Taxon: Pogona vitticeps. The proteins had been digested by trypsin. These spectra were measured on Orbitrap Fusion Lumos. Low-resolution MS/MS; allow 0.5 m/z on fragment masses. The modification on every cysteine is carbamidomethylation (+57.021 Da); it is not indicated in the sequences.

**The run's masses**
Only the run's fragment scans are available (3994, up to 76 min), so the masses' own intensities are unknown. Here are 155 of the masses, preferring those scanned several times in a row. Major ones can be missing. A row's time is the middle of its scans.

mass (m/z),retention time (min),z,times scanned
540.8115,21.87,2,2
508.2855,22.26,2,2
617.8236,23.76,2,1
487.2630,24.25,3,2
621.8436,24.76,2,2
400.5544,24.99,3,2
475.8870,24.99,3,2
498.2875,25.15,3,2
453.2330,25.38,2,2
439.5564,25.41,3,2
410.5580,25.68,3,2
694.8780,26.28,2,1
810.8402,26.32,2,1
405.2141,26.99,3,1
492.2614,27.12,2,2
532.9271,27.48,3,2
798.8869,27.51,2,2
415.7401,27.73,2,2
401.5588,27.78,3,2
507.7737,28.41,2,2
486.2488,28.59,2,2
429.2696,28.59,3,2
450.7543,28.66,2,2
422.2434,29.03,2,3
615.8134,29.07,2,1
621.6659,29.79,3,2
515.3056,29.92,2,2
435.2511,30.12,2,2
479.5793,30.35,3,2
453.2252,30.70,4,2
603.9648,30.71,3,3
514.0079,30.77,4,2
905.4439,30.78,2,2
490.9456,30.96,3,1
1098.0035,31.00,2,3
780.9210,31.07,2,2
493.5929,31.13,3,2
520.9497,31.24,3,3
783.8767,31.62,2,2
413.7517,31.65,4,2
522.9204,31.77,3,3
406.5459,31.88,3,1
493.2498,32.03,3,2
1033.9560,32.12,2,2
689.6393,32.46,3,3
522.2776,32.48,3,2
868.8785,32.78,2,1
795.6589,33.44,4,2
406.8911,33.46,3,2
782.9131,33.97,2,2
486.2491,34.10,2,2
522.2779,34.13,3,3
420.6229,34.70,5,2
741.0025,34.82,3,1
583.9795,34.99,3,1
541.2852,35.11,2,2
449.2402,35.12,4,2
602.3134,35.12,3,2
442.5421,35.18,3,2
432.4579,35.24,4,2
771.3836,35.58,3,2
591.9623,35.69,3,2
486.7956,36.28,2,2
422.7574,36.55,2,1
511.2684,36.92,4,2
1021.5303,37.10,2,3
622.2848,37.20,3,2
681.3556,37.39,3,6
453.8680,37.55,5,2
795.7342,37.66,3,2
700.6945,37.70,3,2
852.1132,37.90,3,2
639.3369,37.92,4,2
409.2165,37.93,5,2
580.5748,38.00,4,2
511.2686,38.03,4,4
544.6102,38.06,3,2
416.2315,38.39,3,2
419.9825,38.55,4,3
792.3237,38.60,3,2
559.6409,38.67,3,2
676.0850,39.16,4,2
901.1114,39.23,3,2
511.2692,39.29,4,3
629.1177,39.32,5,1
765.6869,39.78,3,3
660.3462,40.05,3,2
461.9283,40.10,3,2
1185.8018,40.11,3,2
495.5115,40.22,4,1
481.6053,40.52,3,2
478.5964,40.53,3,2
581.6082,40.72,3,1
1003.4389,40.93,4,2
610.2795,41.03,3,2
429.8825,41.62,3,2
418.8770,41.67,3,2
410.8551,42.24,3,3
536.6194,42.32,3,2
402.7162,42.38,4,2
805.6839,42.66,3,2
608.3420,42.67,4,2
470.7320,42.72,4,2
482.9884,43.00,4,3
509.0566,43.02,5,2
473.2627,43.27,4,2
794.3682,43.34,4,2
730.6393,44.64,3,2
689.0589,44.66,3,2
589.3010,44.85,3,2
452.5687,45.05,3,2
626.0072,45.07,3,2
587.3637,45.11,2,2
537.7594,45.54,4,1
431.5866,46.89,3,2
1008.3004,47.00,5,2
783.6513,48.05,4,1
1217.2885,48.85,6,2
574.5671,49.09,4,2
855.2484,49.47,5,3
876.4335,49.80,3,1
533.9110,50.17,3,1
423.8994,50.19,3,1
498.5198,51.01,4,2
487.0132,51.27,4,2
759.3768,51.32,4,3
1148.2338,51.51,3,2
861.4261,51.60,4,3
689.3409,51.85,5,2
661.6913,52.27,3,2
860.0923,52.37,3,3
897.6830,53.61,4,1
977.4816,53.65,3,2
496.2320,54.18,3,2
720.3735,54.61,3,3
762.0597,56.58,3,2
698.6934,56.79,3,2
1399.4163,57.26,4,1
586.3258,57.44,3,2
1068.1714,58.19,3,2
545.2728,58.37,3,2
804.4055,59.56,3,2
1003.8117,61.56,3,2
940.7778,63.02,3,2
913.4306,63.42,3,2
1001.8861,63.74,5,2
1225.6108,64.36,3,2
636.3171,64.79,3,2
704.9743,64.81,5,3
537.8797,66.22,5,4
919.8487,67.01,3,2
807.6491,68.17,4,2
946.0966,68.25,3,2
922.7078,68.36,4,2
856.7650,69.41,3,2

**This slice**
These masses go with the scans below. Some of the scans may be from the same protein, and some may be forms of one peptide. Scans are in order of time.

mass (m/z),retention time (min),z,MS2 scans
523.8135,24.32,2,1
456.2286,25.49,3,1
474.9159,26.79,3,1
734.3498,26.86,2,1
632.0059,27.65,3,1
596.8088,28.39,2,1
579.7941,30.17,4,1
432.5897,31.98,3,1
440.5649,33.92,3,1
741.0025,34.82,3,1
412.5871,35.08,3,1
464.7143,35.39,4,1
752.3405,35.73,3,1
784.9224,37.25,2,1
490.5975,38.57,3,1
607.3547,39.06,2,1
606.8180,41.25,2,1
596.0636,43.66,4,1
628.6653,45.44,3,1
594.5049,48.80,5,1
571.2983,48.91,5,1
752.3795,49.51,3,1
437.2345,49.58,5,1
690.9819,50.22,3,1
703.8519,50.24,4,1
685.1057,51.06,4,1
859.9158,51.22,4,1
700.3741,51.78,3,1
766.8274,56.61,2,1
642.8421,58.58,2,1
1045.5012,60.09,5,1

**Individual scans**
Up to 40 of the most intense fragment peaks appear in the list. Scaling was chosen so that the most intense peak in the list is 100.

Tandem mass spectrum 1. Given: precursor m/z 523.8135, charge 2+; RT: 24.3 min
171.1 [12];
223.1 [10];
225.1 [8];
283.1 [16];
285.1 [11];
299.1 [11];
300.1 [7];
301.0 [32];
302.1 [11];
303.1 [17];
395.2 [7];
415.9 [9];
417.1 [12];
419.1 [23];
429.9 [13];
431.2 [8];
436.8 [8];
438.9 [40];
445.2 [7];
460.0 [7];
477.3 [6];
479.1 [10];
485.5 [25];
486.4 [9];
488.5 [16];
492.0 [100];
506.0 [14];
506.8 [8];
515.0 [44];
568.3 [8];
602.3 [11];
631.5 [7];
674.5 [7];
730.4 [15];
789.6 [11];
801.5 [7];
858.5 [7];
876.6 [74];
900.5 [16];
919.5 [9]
Leading candidate: AVSDTKKAVK (99%)
From: Syntaxin-1B (STX1B, A0A6J0UUL9)
Assigned peaks: y8 (876.6); prec-18(2+) (515.0); y8(2+) (438.9); b9 (900.5); y9(2+) (488.5); b7 (730.4); y8-18(2+) (429.9); b2 (171.1); b6 (602.3); y7 (789.6); y6 (674.5); b8 (801.5); y8-18 (858.5); y7(2+) (395.2)

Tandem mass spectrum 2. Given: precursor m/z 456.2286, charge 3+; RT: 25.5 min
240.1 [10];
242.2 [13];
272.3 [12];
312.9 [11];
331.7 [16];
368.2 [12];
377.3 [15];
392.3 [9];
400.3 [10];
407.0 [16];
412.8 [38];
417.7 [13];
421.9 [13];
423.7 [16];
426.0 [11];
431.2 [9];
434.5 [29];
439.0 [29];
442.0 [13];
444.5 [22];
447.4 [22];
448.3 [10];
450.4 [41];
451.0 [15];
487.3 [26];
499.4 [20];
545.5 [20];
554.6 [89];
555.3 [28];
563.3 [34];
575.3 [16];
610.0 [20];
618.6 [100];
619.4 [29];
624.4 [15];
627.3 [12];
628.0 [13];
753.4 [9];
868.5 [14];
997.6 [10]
Leading candidate: IQQEDEHSKPR (99%)
From: Intersectin-1 isoform X1 (ITSN1, A0A6J0TXV1)
Assigned peaks: y10-18(2+) (618.6); prec-18(3+) (450.4); y10-18(3+) (412.8); y9(2+) (563.3); y4 (487.3); b4 or y8(2+) (499.4); y6(2+) (377.3); y5 (624.4); y7 (868.5); b2 (242.2); y2 (272.3); y10(2+) (627.3); y5(2+) (312.9); y3 (400.3); y8 (997.6); y6 (753.4)

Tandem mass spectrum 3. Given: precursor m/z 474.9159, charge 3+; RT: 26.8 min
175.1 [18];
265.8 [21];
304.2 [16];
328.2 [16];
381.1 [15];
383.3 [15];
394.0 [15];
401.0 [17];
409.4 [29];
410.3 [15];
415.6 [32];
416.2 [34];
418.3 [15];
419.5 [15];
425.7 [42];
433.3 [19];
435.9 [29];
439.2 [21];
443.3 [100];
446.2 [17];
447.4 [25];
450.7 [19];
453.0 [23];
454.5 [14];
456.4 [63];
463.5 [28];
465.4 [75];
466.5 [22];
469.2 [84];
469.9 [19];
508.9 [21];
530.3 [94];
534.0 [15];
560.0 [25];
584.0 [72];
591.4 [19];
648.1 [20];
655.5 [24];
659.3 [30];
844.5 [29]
Leading candidate: KKPPQGQEPEER (99%)
From: Microtubule-associated protein 6 (MAP6, A0A6J0V473)
Assigned peaks: y4 (530.3); prec-18(3+) (469.2); y10(2+) (584.0); y5 (659.3); y7 (844.5); b8(2+) (447.4); y4(2+) (265.8); y11(2+) (648.1); y3 or b4-18 (433.3); y1 (175.1); y2 (304.2)

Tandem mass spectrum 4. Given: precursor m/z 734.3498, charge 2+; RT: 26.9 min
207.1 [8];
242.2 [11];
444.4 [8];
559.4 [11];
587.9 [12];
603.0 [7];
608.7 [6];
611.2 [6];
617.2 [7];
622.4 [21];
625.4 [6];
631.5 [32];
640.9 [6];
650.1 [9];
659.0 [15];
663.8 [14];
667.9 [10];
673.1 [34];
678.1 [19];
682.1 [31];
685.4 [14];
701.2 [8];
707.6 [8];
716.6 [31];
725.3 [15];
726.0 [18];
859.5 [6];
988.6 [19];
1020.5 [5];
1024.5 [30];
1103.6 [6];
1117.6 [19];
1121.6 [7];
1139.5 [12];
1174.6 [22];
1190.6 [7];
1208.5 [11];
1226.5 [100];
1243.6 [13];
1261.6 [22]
Leading candidate: LKSDTRSAEEGSTS (99%)
From: Protein unc-13 homolog A (UNC13A, A0ABM5EM41)
Assigned peaks: y12 (1226.5); b13-18(2+) (673.1); b12(2+) (631.5); b13(2+) (682.1); y10 (1024.5); b12 (1261.6); b11 (1174.6); b10 (1117.6); y13(2+) (678.1); b9 (988.6); prec-18(2+) (725.3); b12-18 (1243.6); b11(2+) (587.9); y11 (1139.5); b10(2+) (559.4); y12-18 (1208.5); b2 (242.2); b4 (444.4); y2 (207.1); y11-18 (1121.6); b8 (859.5)

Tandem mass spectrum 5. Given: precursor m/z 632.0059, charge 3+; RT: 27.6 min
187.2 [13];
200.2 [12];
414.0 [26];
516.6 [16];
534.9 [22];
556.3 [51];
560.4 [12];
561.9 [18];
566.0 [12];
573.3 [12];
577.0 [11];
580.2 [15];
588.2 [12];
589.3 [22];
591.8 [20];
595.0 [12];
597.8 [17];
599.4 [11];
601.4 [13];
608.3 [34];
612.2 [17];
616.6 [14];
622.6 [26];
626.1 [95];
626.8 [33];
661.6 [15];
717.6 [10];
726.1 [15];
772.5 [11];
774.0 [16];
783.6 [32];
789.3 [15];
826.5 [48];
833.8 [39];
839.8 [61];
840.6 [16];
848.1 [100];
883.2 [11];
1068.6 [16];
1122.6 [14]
Leading candidate: AKEDEAKPAKPEEARPK (90%)
From: Microtubule-associated protein 6 (MAP6, A0A6J0V473)
Assigned peaks: y15(2+) (848.1); b5-17 (556.3); y7 (826.5); y16(3+) (608.3); y14(2+) (783.6); y7(2+) (414.0); b10(2+) (534.9); y10(2+) (561.9); b10 (1068.6); y13(2+) (726.1); y12(2+) (661.6); y10 (1122.6); b2 (200.2); y15(3+) (566.0); b5 (573.3); b7 (772.5)

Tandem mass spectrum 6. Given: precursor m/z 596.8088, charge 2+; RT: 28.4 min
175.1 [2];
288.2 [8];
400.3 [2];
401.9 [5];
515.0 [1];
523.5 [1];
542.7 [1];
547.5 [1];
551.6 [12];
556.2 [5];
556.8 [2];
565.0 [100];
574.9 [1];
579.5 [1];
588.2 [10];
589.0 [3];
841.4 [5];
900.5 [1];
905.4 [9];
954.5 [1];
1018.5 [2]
Leading candidate: M[+15.9949]KDRTQELR (99%)
From: Syntaxin-1B (STX1B, A0A6J0UUL9)
Assigned peaks: b7 (905.4); y2 (288.2); y6(2+) (401.9); b8 (1018.5); y1 (175.1); y3-17 (400.3)

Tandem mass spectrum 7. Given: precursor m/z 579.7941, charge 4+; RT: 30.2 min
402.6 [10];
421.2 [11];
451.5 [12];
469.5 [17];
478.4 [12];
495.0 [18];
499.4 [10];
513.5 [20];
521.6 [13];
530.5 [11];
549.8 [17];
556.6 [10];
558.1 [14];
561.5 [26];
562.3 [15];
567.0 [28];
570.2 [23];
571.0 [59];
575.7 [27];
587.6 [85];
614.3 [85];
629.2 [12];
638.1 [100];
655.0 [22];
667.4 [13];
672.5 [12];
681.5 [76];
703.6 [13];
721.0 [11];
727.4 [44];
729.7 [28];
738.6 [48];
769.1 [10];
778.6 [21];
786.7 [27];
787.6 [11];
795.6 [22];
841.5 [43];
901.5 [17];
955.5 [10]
Leading candidate: ARPSSDLNNSTGQSPHHKVQR (99%)
From: MAP/microtubule affinity-regulating kinase 3 (MARK3, A0A6J0UV88)
Assigned peaks: y11(2+) (638.1); b6 (614.3); y10(2+) (587.6); y12(2+) (681.5); y13(2+) (738.6); b7 (727.4); b8 (841.5); y14(2+) (795.6); y8(2+) (495.0); y7 (901.5); y5 (667.4); y7(2+) (451.5); b9(2+) (478.4); y4 (530.5); b5 (499.4); b9 (955.5)

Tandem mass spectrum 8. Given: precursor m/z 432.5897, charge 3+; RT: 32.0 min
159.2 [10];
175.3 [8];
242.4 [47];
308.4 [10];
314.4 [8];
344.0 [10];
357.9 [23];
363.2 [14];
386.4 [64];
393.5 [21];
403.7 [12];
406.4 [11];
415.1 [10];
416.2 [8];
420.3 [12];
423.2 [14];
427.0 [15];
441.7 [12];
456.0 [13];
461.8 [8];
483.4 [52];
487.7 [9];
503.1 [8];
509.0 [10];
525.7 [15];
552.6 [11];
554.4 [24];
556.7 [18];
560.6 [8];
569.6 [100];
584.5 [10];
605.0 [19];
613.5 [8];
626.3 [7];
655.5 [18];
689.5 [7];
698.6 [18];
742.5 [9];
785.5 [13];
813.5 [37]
Leading candidate: SASKRIVAPPGGR (99%)
From: Dihydropyrimidinase-related protein 3 isoform X2 (DPYSL3, A0A6J0USN3)
Assigned peaks: y11(2+) (569.6); y4 (386.4); y5 (483.4); y5(2+) (242.4); b8 (813.5); y6 (554.4); y12(2+) (605.0); prec-18(3+) (427.0); b9(2+) (456.0); y12(3+) (403.7); b12-18(2+) (552.6); b2 (159.2); y9(3+) (308.4); b7 (742.5); y1 (175.3); y11-18(2+) (560.6); y9(2+) (461.8)

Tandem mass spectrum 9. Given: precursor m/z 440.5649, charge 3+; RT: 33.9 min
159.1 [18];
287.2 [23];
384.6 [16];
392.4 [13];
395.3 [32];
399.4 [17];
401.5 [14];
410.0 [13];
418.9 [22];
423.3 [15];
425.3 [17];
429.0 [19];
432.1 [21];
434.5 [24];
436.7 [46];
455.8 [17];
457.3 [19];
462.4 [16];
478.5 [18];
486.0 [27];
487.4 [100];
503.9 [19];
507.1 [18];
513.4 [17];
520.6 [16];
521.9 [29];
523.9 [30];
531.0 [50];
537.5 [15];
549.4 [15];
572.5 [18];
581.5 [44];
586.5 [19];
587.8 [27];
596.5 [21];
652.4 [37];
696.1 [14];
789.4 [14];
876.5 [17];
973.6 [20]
Leading candidate: SATSPSHNILRH (99%)
From: ADP-ribosylation factor-like protein 2-binding protein (ARL2BP, A0A6J0UR90)
Assigned peaks: y8(2+) (487.4); y9(2+) (531.0); y10(2+) (581.5); y5 (652.4); y6(2+) (395.3); y9-18(2+) (521.9); y8 (973.6); b2 (159.1); y10-18(2+) (572.5); y8-18(2+) (478.5); y7 (876.5); y3 (425.3); y6 (789.4)

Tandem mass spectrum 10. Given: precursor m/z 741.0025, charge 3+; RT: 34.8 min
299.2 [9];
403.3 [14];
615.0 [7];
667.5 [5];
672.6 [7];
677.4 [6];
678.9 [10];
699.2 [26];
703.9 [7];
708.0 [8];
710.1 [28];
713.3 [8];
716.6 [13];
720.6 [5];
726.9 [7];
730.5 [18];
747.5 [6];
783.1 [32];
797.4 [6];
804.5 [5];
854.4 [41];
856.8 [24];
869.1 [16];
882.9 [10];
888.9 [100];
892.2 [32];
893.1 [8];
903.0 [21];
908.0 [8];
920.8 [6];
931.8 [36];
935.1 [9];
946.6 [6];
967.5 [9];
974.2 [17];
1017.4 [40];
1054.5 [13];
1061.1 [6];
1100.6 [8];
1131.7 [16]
Leading candidate: TSSYASQQSKVSGYSTCHSR (90%)
From: EEIG family member 2 isoform X1 (EEIG2, A0A6J0T009)
Assigned peaks: y18(2+) (1017.4); y16(2+) (892.2); y15(2+) (856.8); b17-18(2+) (903.0); y9 (1054.5); y16-18(2+) (882.9); b6(2+) (299.2); y8 (967.5); y6 (747.5)

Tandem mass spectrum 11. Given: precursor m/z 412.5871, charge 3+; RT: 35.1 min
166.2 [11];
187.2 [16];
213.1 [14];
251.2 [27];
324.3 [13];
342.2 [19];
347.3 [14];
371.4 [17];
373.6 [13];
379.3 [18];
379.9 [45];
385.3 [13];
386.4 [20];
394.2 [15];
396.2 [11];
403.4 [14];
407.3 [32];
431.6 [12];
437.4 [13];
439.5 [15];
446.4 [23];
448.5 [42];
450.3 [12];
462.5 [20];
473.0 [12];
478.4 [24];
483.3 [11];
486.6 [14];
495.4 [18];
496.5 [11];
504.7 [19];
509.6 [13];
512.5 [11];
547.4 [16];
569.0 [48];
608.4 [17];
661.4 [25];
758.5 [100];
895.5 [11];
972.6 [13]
Leading candidate: VKIHPNTVTVK (99%)
From: Solute carrier family 35 member G2 (SLC35G2, A0A6J0T7J8)
Assigned peaks: y7 (758.5); y10(2+) (569.0); y7(2+) (379.9); y8(2+) (448.5); y6 (661.4); b4 (478.4); y4 (446.4); y5 (547.4); y8-18(2+) (439.5); y3 (347.3); b3-17 (324.3); a4 (450.3); y8 (895.5)

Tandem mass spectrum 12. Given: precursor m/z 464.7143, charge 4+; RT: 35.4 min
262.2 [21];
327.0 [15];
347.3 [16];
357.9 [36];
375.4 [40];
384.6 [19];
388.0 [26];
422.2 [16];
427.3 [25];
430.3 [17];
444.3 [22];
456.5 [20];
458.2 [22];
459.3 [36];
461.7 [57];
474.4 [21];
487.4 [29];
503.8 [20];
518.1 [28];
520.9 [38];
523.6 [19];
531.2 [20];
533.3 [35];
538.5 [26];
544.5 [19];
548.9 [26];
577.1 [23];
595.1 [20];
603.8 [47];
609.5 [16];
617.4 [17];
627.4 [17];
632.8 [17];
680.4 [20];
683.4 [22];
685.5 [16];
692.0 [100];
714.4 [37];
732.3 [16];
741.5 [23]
Leading candidate: SRDQYCDRDGEVISR (99%)
From: Voltage-dependent L-type calcium channel subunit beta-2 (CACNB2, A0A6J0VCQ7)
Assigned peaks: b11(2+) (692.0); b11(3+) (461.7); y10(2+) (603.8); y3 (375.4); a4 (459.3); b4 (487.4); b12(2+) (741.5); y2 (262.2); y4 (474.4); b10(2+) (627.4); y11(2+) (685.5)

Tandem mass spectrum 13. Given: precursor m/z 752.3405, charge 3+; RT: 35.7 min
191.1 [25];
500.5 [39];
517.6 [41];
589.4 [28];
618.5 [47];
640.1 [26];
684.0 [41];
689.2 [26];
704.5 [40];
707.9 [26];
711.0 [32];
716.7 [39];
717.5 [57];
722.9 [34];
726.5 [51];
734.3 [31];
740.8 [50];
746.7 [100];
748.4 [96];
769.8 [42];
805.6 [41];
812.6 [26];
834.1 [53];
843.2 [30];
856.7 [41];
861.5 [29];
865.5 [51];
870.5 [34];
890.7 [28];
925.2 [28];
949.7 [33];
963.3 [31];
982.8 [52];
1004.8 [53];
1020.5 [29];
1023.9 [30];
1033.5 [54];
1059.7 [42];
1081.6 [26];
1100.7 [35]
Leading candidate: HSSRSYLSDSDSESKPAETTA (90%)
From: Unconventional myosin-XVIIIa isoform X6 (MYO18A, A0ABM5ENP3)
Assigned peaks: prec-18(3+) (746.7); y7 (717.5); b9 (1033.5); b15(2+) (834.1); b18(2+) (982.8); b13(2+) (726.5); b11(2+) (618.5); b14(2+) or y15(2+) (769.8); y20(2+) (1059.7); b20(3+) (722.9); y10 (1020.5); y6 (589.4); b19(3+) (689.2); y2 (191.1)

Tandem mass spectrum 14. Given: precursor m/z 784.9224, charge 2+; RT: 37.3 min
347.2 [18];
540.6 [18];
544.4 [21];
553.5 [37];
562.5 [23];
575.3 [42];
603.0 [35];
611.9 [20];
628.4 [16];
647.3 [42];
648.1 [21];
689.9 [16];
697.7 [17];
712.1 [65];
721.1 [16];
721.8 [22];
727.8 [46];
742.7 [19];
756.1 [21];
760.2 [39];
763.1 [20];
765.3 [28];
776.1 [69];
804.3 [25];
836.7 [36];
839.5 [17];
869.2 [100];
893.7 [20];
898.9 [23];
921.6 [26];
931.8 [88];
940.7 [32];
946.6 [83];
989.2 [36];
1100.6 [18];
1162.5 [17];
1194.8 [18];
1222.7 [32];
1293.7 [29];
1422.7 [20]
Leading candidate: TRDGVVHGVTTVAEK (99%)
From: Alpha-synuclein (SNCA, A0A6J0U1H5)
Assigned peaks: prec-18(2+) (776.1); b14(2+) (712.1); b13(2+) or y13-18(2+) (647.3); b12 (1222.7); b13 (1293.7); b7 (765.3); b9 (921.6); y8 or b8-18 (804.3); b11(2+) (562.5); b12(2+) (611.9); b14 (1422.7); y3 (347.2); b6 (628.4)

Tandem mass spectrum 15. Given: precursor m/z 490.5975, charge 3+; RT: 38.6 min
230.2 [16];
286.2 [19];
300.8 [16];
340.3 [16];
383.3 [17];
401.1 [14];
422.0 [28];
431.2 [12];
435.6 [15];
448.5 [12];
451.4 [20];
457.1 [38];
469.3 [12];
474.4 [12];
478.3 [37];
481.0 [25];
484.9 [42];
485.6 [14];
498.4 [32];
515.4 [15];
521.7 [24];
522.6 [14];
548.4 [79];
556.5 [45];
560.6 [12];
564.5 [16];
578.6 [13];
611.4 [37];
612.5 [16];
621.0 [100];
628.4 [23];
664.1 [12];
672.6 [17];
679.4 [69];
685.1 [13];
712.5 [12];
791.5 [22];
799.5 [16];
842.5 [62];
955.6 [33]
Leading candidate: TKEGVLYMGSKTR (99%)
From: Alpha-synuclein (SNCA, A0A6J0U1H5)
Assigned peaks: y11(2+) (621.0); y5 (548.4); y6 (679.4); y7 (842.5); y10(2+) (556.5); prec-18(3+) (484.9); y12(3+) (457.1); y8(2+) (478.3); y8 (955.6); y7(2+) (422.0); b6 (628.4); b7 (791.5); b2 (230.2); y6(2+) (340.3); b5 (515.4); y12(2+) (685.1); y8-18(2+) (469.3)

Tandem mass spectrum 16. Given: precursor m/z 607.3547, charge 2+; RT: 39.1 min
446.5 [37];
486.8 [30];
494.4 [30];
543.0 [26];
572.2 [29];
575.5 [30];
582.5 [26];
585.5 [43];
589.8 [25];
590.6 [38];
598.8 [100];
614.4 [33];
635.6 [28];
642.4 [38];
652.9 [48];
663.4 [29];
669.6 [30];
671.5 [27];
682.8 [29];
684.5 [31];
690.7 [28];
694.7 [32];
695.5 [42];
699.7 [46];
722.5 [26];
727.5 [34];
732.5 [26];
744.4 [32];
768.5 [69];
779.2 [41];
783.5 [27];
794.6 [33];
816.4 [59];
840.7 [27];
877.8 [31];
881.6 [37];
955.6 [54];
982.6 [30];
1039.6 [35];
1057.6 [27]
Leading candidate: IQRQLEITGR (99%)
From: Syntaxin-1B (STX1B, A0A6J0UUL9)
Assigned peaks: prec-18(2+) (598.8); b6 (768.5); y7 (816.4); b7 (881.6); y4 (446.5); b9 (1039.6); b8 (982.6); y5 (575.5); y8(2+) (486.8); y6-17 (671.5)

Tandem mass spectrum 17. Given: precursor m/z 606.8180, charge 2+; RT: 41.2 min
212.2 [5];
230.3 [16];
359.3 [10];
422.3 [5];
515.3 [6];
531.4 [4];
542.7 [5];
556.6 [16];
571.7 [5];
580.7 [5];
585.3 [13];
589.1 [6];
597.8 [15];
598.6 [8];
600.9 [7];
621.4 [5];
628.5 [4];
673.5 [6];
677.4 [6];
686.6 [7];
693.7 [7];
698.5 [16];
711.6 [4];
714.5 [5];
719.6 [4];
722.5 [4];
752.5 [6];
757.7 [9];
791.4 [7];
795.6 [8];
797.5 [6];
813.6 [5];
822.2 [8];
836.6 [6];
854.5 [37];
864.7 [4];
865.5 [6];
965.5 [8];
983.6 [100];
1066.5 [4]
Against scan 15, this peptide measures about 257.15 Da lighter. Recurring here: that scan's b2, b5, b6 and b7. Shifted by that mass, divided by the ion's charge: scan 15's y6 to 422.3 (y4 here), y7 to 585.3 (y5 here), y8 to 698.5 (y6 here), y12(2+) to 556.6 (y10(2+) here).
Leading candidate: TKEGVLYMGSK (99%)
From: Alpha-synuclein (SNCA, A0A6J0U1H5)
Assigned peaks: y9 (983.6); y8 (854.5); y6 (698.5); b2 (230.3); y10(2+) (556.6); prec-18(2+) (597.8); y5 (585.3); b3 (359.3); y9-18 (965.5); b7 (791.4); y7 (797.5); y8-18 (836.6); b5 (515.3); b2-18 (212.2); y4 (422.3); b6 (628.5); b10 (1066.5)

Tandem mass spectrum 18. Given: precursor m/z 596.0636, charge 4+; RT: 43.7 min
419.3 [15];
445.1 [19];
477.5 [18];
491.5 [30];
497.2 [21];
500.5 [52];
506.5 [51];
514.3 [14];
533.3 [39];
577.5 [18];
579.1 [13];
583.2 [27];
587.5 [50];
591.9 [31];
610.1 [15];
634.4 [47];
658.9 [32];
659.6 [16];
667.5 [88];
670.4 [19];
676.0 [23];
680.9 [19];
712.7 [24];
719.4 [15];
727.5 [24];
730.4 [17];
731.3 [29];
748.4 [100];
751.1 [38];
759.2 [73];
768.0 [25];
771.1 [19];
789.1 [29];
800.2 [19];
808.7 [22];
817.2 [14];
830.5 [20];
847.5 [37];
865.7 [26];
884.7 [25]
Leading candidate: QVEEKPQRIQNPSVNTNMLR (90%)
From: Cytoskeleton-associated protein 5 isoform X1 (CKAP5, A0A6J0U605)
Assigned peaks: y6 (748.4); y5 (634.4); y4 (533.3); y7 (847.5); prec-18(4+) (591.9); b15-18(2+) (865.7); b13(2+) (768.0); y15(2+) (884.7); b11(2+) or y17(3+) (676.0); y7-17 (830.5); y6-18 (730.4); y3 (419.3)

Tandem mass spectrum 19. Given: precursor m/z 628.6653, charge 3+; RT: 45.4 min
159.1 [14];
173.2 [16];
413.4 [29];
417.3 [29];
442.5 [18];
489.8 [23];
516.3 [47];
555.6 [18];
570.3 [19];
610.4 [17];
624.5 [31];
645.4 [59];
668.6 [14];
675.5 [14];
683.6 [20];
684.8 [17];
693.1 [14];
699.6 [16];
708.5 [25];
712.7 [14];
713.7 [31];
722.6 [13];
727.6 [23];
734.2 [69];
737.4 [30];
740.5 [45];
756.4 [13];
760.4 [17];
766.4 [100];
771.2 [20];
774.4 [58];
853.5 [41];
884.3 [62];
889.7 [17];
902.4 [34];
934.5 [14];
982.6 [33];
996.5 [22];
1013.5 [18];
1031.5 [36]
Leading candidate: LKAIEQGIEQEEVQNR (99%)
From: Syntaxin-1B (STX1B, A0A6J0UUL9)
Assigned peaks: b13(2+) (734.2); y5 (645.4); y6 (774.4); y4 (516.3); b7 (740.5); b8 (853.5); y8 (1031.5); y7 (902.4); b9 (982.6); y3 (417.3); b6 (683.6); y8-18 (1013.5); b12(2+) (684.8); y6-18 (756.4)

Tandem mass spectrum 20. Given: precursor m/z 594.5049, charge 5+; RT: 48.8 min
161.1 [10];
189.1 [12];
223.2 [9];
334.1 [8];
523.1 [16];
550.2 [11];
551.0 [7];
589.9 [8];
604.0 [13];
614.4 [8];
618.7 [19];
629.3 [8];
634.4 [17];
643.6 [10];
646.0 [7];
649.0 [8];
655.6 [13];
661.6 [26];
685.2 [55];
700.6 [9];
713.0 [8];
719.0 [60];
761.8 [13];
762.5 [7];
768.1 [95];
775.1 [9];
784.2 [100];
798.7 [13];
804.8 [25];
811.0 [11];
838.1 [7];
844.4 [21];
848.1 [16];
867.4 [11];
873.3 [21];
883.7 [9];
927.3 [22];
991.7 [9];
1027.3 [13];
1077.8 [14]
Leading candidate: TSYSTQFTAESAKPALADNKFLEHRR (99%)
From: Microtubule-associated protein 6 (MAP6, A0A6J0V473)
Assigned peaks: y13(2+) (784.2); y20(3+) (768.1); y19(3+) (719.0); y18(3+) (685.2); y17(3+) (661.6); y16(2+) (927.3); y23(3+) (873.3); y22(3+) (844.4); y14(2+) (848.1); y19(2+) (1077.8); y18(2+) (1027.3); b2 (189.1); a2 (161.1); y10(2+) (643.6); y17(2+) (991.7); y15(2+) (883.7); y13-18(2+) (775.1); b3-18 (334.1); y22-18(3+) (838.1)

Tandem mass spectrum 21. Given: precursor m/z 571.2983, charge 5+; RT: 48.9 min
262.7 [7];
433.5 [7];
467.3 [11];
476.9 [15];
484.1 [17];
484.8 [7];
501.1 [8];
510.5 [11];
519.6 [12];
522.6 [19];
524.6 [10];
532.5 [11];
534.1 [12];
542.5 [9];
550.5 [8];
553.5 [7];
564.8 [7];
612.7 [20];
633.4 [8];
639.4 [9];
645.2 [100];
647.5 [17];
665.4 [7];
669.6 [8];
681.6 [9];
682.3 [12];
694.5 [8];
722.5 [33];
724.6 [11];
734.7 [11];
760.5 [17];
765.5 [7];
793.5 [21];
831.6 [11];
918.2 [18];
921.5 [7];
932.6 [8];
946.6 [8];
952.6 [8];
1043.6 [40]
Leading candidate: VHLAEDGAQPPSRLAAGYSTALDTAKGR (90%)
From: Microtubule-associated protein 6 (MAP6, A0A6J0V473)
Assigned peaks: b7 (722.5); b8 (793.5); y18(2+) (918.2); y6 (647.5); y7 (760.5); y8 (831.6); y10(2+) (510.5); y5 (532.5); a7 (694.5); b5 (550.5); y9 (932.6); b9 (921.5); a8 (765.5); b6 (665.4)

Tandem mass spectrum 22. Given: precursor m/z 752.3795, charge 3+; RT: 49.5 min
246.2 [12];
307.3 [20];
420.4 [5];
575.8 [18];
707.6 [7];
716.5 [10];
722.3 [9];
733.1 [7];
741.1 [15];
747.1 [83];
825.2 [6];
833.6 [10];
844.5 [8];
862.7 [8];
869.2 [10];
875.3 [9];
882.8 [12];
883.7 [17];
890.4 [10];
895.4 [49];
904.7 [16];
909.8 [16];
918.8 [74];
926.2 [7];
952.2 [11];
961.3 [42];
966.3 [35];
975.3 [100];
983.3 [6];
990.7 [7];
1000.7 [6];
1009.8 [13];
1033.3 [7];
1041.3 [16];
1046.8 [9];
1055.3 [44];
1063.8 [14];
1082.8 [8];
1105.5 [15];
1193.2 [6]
Leading candidate: QFTEREQGEVRFSAVALCK (99%)
From: Ubiquitin carboxyl-terminal hydrolase (UCHL1, A0A6J0T016)
Assigned peaks: b17(2+) (975.3); b16(2+) (918.8); y8 (895.4); b18(2+) (1055.3); b17-18(2+) (966.3); y2 (307.3); y10(2+) (575.8); b9 (1105.5); b15(2+) (882.8); y4(2+) (246.2); b14(2+) (833.6); y15(2+) (875.3); y13(2+) (733.1); y17(2+) (990.7); y3 (420.4)

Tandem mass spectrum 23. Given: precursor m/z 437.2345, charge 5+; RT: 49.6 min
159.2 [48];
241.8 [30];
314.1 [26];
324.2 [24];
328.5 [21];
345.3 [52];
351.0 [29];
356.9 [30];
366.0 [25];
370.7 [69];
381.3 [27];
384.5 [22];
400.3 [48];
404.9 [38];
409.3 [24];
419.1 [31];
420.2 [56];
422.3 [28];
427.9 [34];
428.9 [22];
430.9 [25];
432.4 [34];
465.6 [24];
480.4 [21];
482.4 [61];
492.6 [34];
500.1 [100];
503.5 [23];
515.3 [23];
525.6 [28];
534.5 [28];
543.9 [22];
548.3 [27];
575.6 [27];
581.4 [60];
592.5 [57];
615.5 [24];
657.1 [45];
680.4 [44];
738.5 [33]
Leading candidate: SVHGVKVYEDEMKVVHAVR (99%)
From: Paralemmin-1 (PALM, A0A6J0SK35)
Assigned peaks: y4 (482.4); y5 (581.4); y10(2+) (592.5); y3 (345.3); a2 (159.2); y11(2+) (657.1); y6 (680.4); y7(2+) (404.9); y12(2+) (738.5); y9(3+) (356.9); y4(2+) (241.8); b4 (381.3); b3 (324.2); b5 (480.4)

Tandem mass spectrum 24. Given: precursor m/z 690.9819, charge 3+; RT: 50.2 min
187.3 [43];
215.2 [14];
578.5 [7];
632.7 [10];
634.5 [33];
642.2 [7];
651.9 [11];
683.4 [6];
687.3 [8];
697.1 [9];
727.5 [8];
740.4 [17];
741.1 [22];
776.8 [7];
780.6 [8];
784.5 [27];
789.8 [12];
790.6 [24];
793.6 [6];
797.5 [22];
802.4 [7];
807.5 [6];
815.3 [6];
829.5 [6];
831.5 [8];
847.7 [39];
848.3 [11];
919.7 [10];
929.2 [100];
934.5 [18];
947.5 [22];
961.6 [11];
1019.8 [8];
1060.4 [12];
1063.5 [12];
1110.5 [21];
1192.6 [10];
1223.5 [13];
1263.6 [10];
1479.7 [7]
Leading candidate: TLYDVSEAEEHYPAQYR (99%)
From: Metabotropic glutamate receptor 5 isoform X1 (GRM5, A0A6J0V119)
Assigned peaks: y15(2+) (929.2); a2 (187.3); y14(2+) (847.7); y5 (634.5); y6 (797.5); y7 (934.5); y12(2+) (740.4); b2 (215.2); y13(2+) (789.8); y8 (1063.5); y10 (1263.6); y9 (1192.6); y10(2+) (632.7); y11(2+) (697.1); y12 (1479.7)

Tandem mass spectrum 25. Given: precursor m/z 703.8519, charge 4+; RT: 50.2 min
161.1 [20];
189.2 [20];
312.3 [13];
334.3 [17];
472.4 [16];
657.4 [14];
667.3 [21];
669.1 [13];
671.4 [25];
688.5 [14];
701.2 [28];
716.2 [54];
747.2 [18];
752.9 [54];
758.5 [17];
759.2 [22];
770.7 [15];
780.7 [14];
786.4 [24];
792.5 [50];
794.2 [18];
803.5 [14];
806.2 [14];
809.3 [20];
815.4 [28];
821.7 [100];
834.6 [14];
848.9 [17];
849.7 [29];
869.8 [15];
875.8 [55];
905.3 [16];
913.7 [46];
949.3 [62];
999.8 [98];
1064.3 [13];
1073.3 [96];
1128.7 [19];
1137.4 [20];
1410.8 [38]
Against scan 20, this peptide measures about 156.11 Da lighter. Recurring here: that scan's b2. Shifted by that mass, divided by the ion's charge: that scan's y16(2+) to 848.9 (y15(2+) here), y17(2+) to 913.7 (y16(2+) here), y18(2+) to 949.3 (y17(2+) here), y19(2+) to 999.8 (y18(2+) here), y20(3+) to 716.2 (y19(3+) here).
Leading candidate: TSYSTQFTAESAKPALADNKFLEHR (99%)
From: Microtubule-associated protein 6 (MAP6, A0A6J0V473)
Assigned peaks: y18(2+) (999.8); y19(2+) (1073.3); y17(2+) (949.3); y23(3+) (875.8); y19(3+) (716.2); y21(3+) (792.5); y16(2+) (913.7); y12 (1410.8); b7 (815.4); y5 (701.2); b15(2+) or y21-18(3+) (786.4); b2 (189.2); a2 (161.1); y20(2+) (1137.4); y20(3+) (758.5); y15(2+) (848.9); b3-18 (334.3); y7(2+) (472.4); y11(2+) (657.4); b23(3+) (834.6); y19-18(2+) (1064.3); y2 (312.3)

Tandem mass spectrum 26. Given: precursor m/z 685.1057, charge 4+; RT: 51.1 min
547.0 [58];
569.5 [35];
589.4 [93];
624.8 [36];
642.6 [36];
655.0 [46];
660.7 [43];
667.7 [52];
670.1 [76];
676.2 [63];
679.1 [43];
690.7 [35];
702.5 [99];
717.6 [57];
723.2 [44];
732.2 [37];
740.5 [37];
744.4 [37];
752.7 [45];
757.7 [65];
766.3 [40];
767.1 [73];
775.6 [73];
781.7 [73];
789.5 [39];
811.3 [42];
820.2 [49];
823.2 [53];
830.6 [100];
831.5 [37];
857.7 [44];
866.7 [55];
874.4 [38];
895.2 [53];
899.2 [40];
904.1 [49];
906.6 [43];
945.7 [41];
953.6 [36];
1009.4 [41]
Leading candidate: QTPPVRNLHQSGFSLSGTQIDEGIR (90%)
From: Dihydropyrimidinase-related protein 3 isoform X2 (DPYSL3, A0A6J0USN3)
Assigned peaks: y7 (830.6); y6 (702.5); y5 (589.4); b14(2+) (775.6); b17(2+) (904.1); b8 (906.6); y14(2+) (740.5); b13(2+) (732.2); y7 13C (831.5)

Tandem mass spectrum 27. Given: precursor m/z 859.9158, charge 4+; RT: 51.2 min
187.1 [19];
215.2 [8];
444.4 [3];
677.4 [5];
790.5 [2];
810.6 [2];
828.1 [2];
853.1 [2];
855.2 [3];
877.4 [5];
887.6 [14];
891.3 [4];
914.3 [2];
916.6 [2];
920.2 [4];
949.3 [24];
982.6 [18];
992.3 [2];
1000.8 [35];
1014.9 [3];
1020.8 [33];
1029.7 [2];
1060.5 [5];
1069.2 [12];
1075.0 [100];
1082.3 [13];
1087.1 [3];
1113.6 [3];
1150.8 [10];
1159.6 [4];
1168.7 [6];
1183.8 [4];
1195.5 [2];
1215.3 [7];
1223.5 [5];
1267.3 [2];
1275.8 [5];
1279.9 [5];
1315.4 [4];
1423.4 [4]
Leading candidate: TLYDVSEAEEHYPAQYRAQNPSPISTVSQR (99%)
From: Metabotropic glutamate receptor 5 isoform X1 (GRM5, A0A6J0V119)
Assigned peaks: y28(3+) (1075.0); y18(2+) (1000.8); y27(3+) (1020.8); b16(2+) or y25(3+) (949.3); a2 (187.1); y26(3+) (982.6); y8 (887.6); y19(2+) (1082.3); y28-18(3+) (1069.2); y20(2+) (1150.8); b2 (215.2); y21(2+) (1215.3); y11-17 (1168.7); b22(2+) (1275.8); y22(2+) (1279.9); y6 (677.4); b20(2+) (1183.8); y25(2+) (1423.4); y8(2+) (444.4); y21(3+) (810.6); y7 (790.5)

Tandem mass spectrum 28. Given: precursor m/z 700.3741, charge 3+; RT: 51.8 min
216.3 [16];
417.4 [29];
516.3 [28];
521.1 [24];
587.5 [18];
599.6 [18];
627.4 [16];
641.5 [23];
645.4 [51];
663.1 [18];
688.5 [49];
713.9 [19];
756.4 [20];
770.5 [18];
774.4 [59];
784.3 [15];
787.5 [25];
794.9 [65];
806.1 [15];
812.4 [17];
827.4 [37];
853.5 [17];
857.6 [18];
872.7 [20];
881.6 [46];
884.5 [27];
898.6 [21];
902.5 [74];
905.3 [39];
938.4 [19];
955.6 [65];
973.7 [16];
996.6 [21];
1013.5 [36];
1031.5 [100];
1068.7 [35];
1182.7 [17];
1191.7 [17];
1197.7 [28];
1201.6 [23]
Compared with scan 19, the neutral mass is about 215.13 Da heavier. The peaks in common include that scan's y3, y4, y5, y6, y7 and y8. Shifted by that mass: that scan's b6 to 898.6 (b8 here), b7 to 955.6 (b9 here), b8 to 1068.7 (b10 here), b9 to 1197.7 (b11 here).
Leading candidate: SKLKAIEQGIEQEEVQNR (99%)
From: Syntaxin-1B (STX1B, A0A6J0UUL9)
Assigned peaks: y8 (1031.5); y7 (902.5); b9 (955.6); y6 (774.4); y5 (645.4); b8-17 (881.6); y8-18 (1013.5); b10 (1068.7); y3 (417.4); y4 (516.3); b11 (1197.7); y7-18 (884.5); b6 (641.5); y10 (1201.6); b8 (898.6); y6-18 (756.4); b7 (770.5); b11(2+) (599.6); y5-18 (627.4); b2 (216.3)

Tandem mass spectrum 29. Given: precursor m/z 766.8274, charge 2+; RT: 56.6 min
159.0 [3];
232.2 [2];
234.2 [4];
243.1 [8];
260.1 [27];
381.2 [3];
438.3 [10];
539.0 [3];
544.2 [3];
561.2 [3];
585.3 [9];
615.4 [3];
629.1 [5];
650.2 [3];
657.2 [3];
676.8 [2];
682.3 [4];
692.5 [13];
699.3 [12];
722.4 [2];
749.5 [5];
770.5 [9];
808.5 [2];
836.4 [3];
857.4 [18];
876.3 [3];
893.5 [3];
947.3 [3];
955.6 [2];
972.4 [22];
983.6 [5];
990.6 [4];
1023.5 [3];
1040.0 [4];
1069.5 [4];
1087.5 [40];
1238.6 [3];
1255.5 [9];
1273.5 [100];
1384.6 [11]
Leading candidate: MQWDDSANFGFSK (99%)
From: Amino acid transporter heavy chain SLC3A2 isoform X1 (SLC3A2, A0A6J0TWY0)
Assigned peaks: y11 (1273.5); y10 (1087.5); b2 (260.1); y9 (972.4); y8 (857.4); y12-18(2+) (692.5); y6 (699.3); y12-17 (1384.6); y4 (438.3); y5 (585.3); y11-18 (1255.5); y7 (770.5); b2-17 (243.1); y2 (234.2); y6-17 (682.3); y10-18 (1069.5); b4 (561.2); W immonium (159.0); b4-17 (544.2); y3 (381.2); y9-17 (955.6); a2 (232.2)

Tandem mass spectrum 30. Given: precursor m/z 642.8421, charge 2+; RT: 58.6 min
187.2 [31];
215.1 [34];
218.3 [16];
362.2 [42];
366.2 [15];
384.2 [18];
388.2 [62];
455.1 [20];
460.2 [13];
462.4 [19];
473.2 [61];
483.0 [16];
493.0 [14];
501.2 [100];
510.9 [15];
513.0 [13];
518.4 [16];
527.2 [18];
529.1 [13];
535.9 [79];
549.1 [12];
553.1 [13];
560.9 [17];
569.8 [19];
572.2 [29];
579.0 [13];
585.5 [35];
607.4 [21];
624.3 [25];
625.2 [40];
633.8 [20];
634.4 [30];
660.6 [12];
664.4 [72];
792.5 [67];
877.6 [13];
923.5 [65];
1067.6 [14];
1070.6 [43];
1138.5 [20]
Leading candidate: DVFMKGFNKAK (99%)
From: Alpha-synuclein (SNCA, A0A6J0U1H5)
Assigned peaks: y9(2+) (535.9); y6 (664.4); y7 (792.5); y8 (923.5); y9 (1070.6); b3 (362.2); y10(2+) (585.5); b2 (215.1); a2 (187.2); y5 (607.4); prec-18(2+) (633.8); b10 (1138.5); y8(2+) (462.4); b10(2+) (569.8); y2 (218.3); b9 (1067.6); y4 (460.2)

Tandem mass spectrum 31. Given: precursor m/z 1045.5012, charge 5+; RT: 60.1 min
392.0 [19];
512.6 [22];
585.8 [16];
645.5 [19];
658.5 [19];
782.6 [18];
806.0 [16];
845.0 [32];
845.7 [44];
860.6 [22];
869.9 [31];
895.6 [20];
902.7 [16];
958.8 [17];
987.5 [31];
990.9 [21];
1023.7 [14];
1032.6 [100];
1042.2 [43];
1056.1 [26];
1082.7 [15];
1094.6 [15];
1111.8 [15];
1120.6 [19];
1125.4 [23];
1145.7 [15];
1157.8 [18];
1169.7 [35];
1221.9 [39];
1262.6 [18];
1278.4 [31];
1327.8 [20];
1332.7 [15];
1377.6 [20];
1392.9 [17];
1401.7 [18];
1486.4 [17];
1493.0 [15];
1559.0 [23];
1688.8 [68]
Leading candidate: not identified

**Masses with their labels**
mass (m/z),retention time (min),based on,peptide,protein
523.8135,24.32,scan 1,AVSDTKKAVK,STX1B
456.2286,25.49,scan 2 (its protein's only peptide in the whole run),IQQEDEHSKPR,ITSN1 (rests on one peptide)
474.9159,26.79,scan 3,KKPPQGQEPEER,MAP6
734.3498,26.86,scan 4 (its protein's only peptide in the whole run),LKSDTRSAEEGSTS,UNC13A (rests on one peptide)
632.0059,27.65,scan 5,AKEDEAKPAKPEEARPK,MAP6
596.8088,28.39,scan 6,M[+15.9949]KDRTQELR,STX1B
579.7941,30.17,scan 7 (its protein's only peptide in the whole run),ARPSSDLNNSTGQSPHHKVQR,MARK3 (rests on one peptide)
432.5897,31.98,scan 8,SASKRIVAPPGGR,DPYSL3
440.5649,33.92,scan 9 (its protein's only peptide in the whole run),SATSPSHNILRH,ARL2BP (rests on one peptide)
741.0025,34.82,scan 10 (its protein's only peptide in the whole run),TSSYASQQSKVSGYSTCHSR,EEIG2 (rests on one peptide)
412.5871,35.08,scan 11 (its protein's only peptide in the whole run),VKIHPNTVTVK,SLC35G2 (rests on one peptide)
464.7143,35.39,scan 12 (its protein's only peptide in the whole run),SRDQYCDRDGEVISR,CACNB2 (rests on one peptide)
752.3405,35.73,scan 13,HSSRSYLSDSDSESKPAETTA,MYO18A
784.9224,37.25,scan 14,TRDGVVHGVTTVAEK,SNCA
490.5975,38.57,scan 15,TKEGVLYMGSKTR,SNCA
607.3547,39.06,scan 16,IQRQLEITGR,STX1B
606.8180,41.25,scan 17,TKEGVLYMGSK,SNCA
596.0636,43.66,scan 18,QVEEKPQRIQNPSVNTNMLR,CKAP5
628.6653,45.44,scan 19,LKAIEQGIEQEEVQNR,STX1B
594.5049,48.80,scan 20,TSYSTQFTAESAKPALADNKFLEHRR,MAP6
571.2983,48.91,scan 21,VHLAEDGAQPPSRLAAGYSTALDTAKGR,MAP6
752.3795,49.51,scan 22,QFTEREQGEVRFSAVALCK,UCHL1
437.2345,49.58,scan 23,SVHGVKVYEDEMKVVHAVR,PALM
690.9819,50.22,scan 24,TLYDVSEAEEHYPAQYR,GRM5
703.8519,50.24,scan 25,TSYSTQFTAESAKPALADNKFLEHR,MAP6
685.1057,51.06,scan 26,QTPPVRNLHQSGFSLSGTQIDEGIR,DPYSL3
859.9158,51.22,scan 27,TLYDVSEAEEHYPAQYRAQNPSPISTVSQR,GRM5
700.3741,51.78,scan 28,SKLKAIEQGIEQEEVQNR,STX1B
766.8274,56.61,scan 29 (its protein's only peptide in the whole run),MQWDDSANFGFSK,SLC3A2 (rests on one peptide)
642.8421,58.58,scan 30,DVFMKGFNKAK,SNCA
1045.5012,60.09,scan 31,unknown,-

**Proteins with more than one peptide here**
- Scans 1, 6, 16, 19 and 28: 5 peptides of Syntaxin-1B (STX1B, A0A6J0UUL9). These scans cover residues 1-9, 90-107, 148-157 and 246-255 of its 288 residues.
- Scans 3, 5, 20, 21 and 25: 5 peptides of Microtubule-associated protein 6 (MAP6, A0A6J0V473). These scans cover residues 198-226, 232-259 and 315-340 of its 465 residues.
- Scans 8 and 26: 2 peptides of Dihydropyrimidinase-related protein 3 isoform X2 (DPYSL3, A0A6J0USN3). These scans cover residues 528-565 of its 572 residues.
- Scans 14, 15, 17 and 30: 4 peptides of Alpha-synuclein (SNCA, A0A6J0U1H5). These scans cover residues 2-12 and 33-58 of its 140 residues.
- Scans 24 and 27: 2 peptides of Metabotropic glutamate receptor 5 isoform X1 (GRM5, A0A6J0V119). These scans cover residues 992-1021 of its 1200 residues.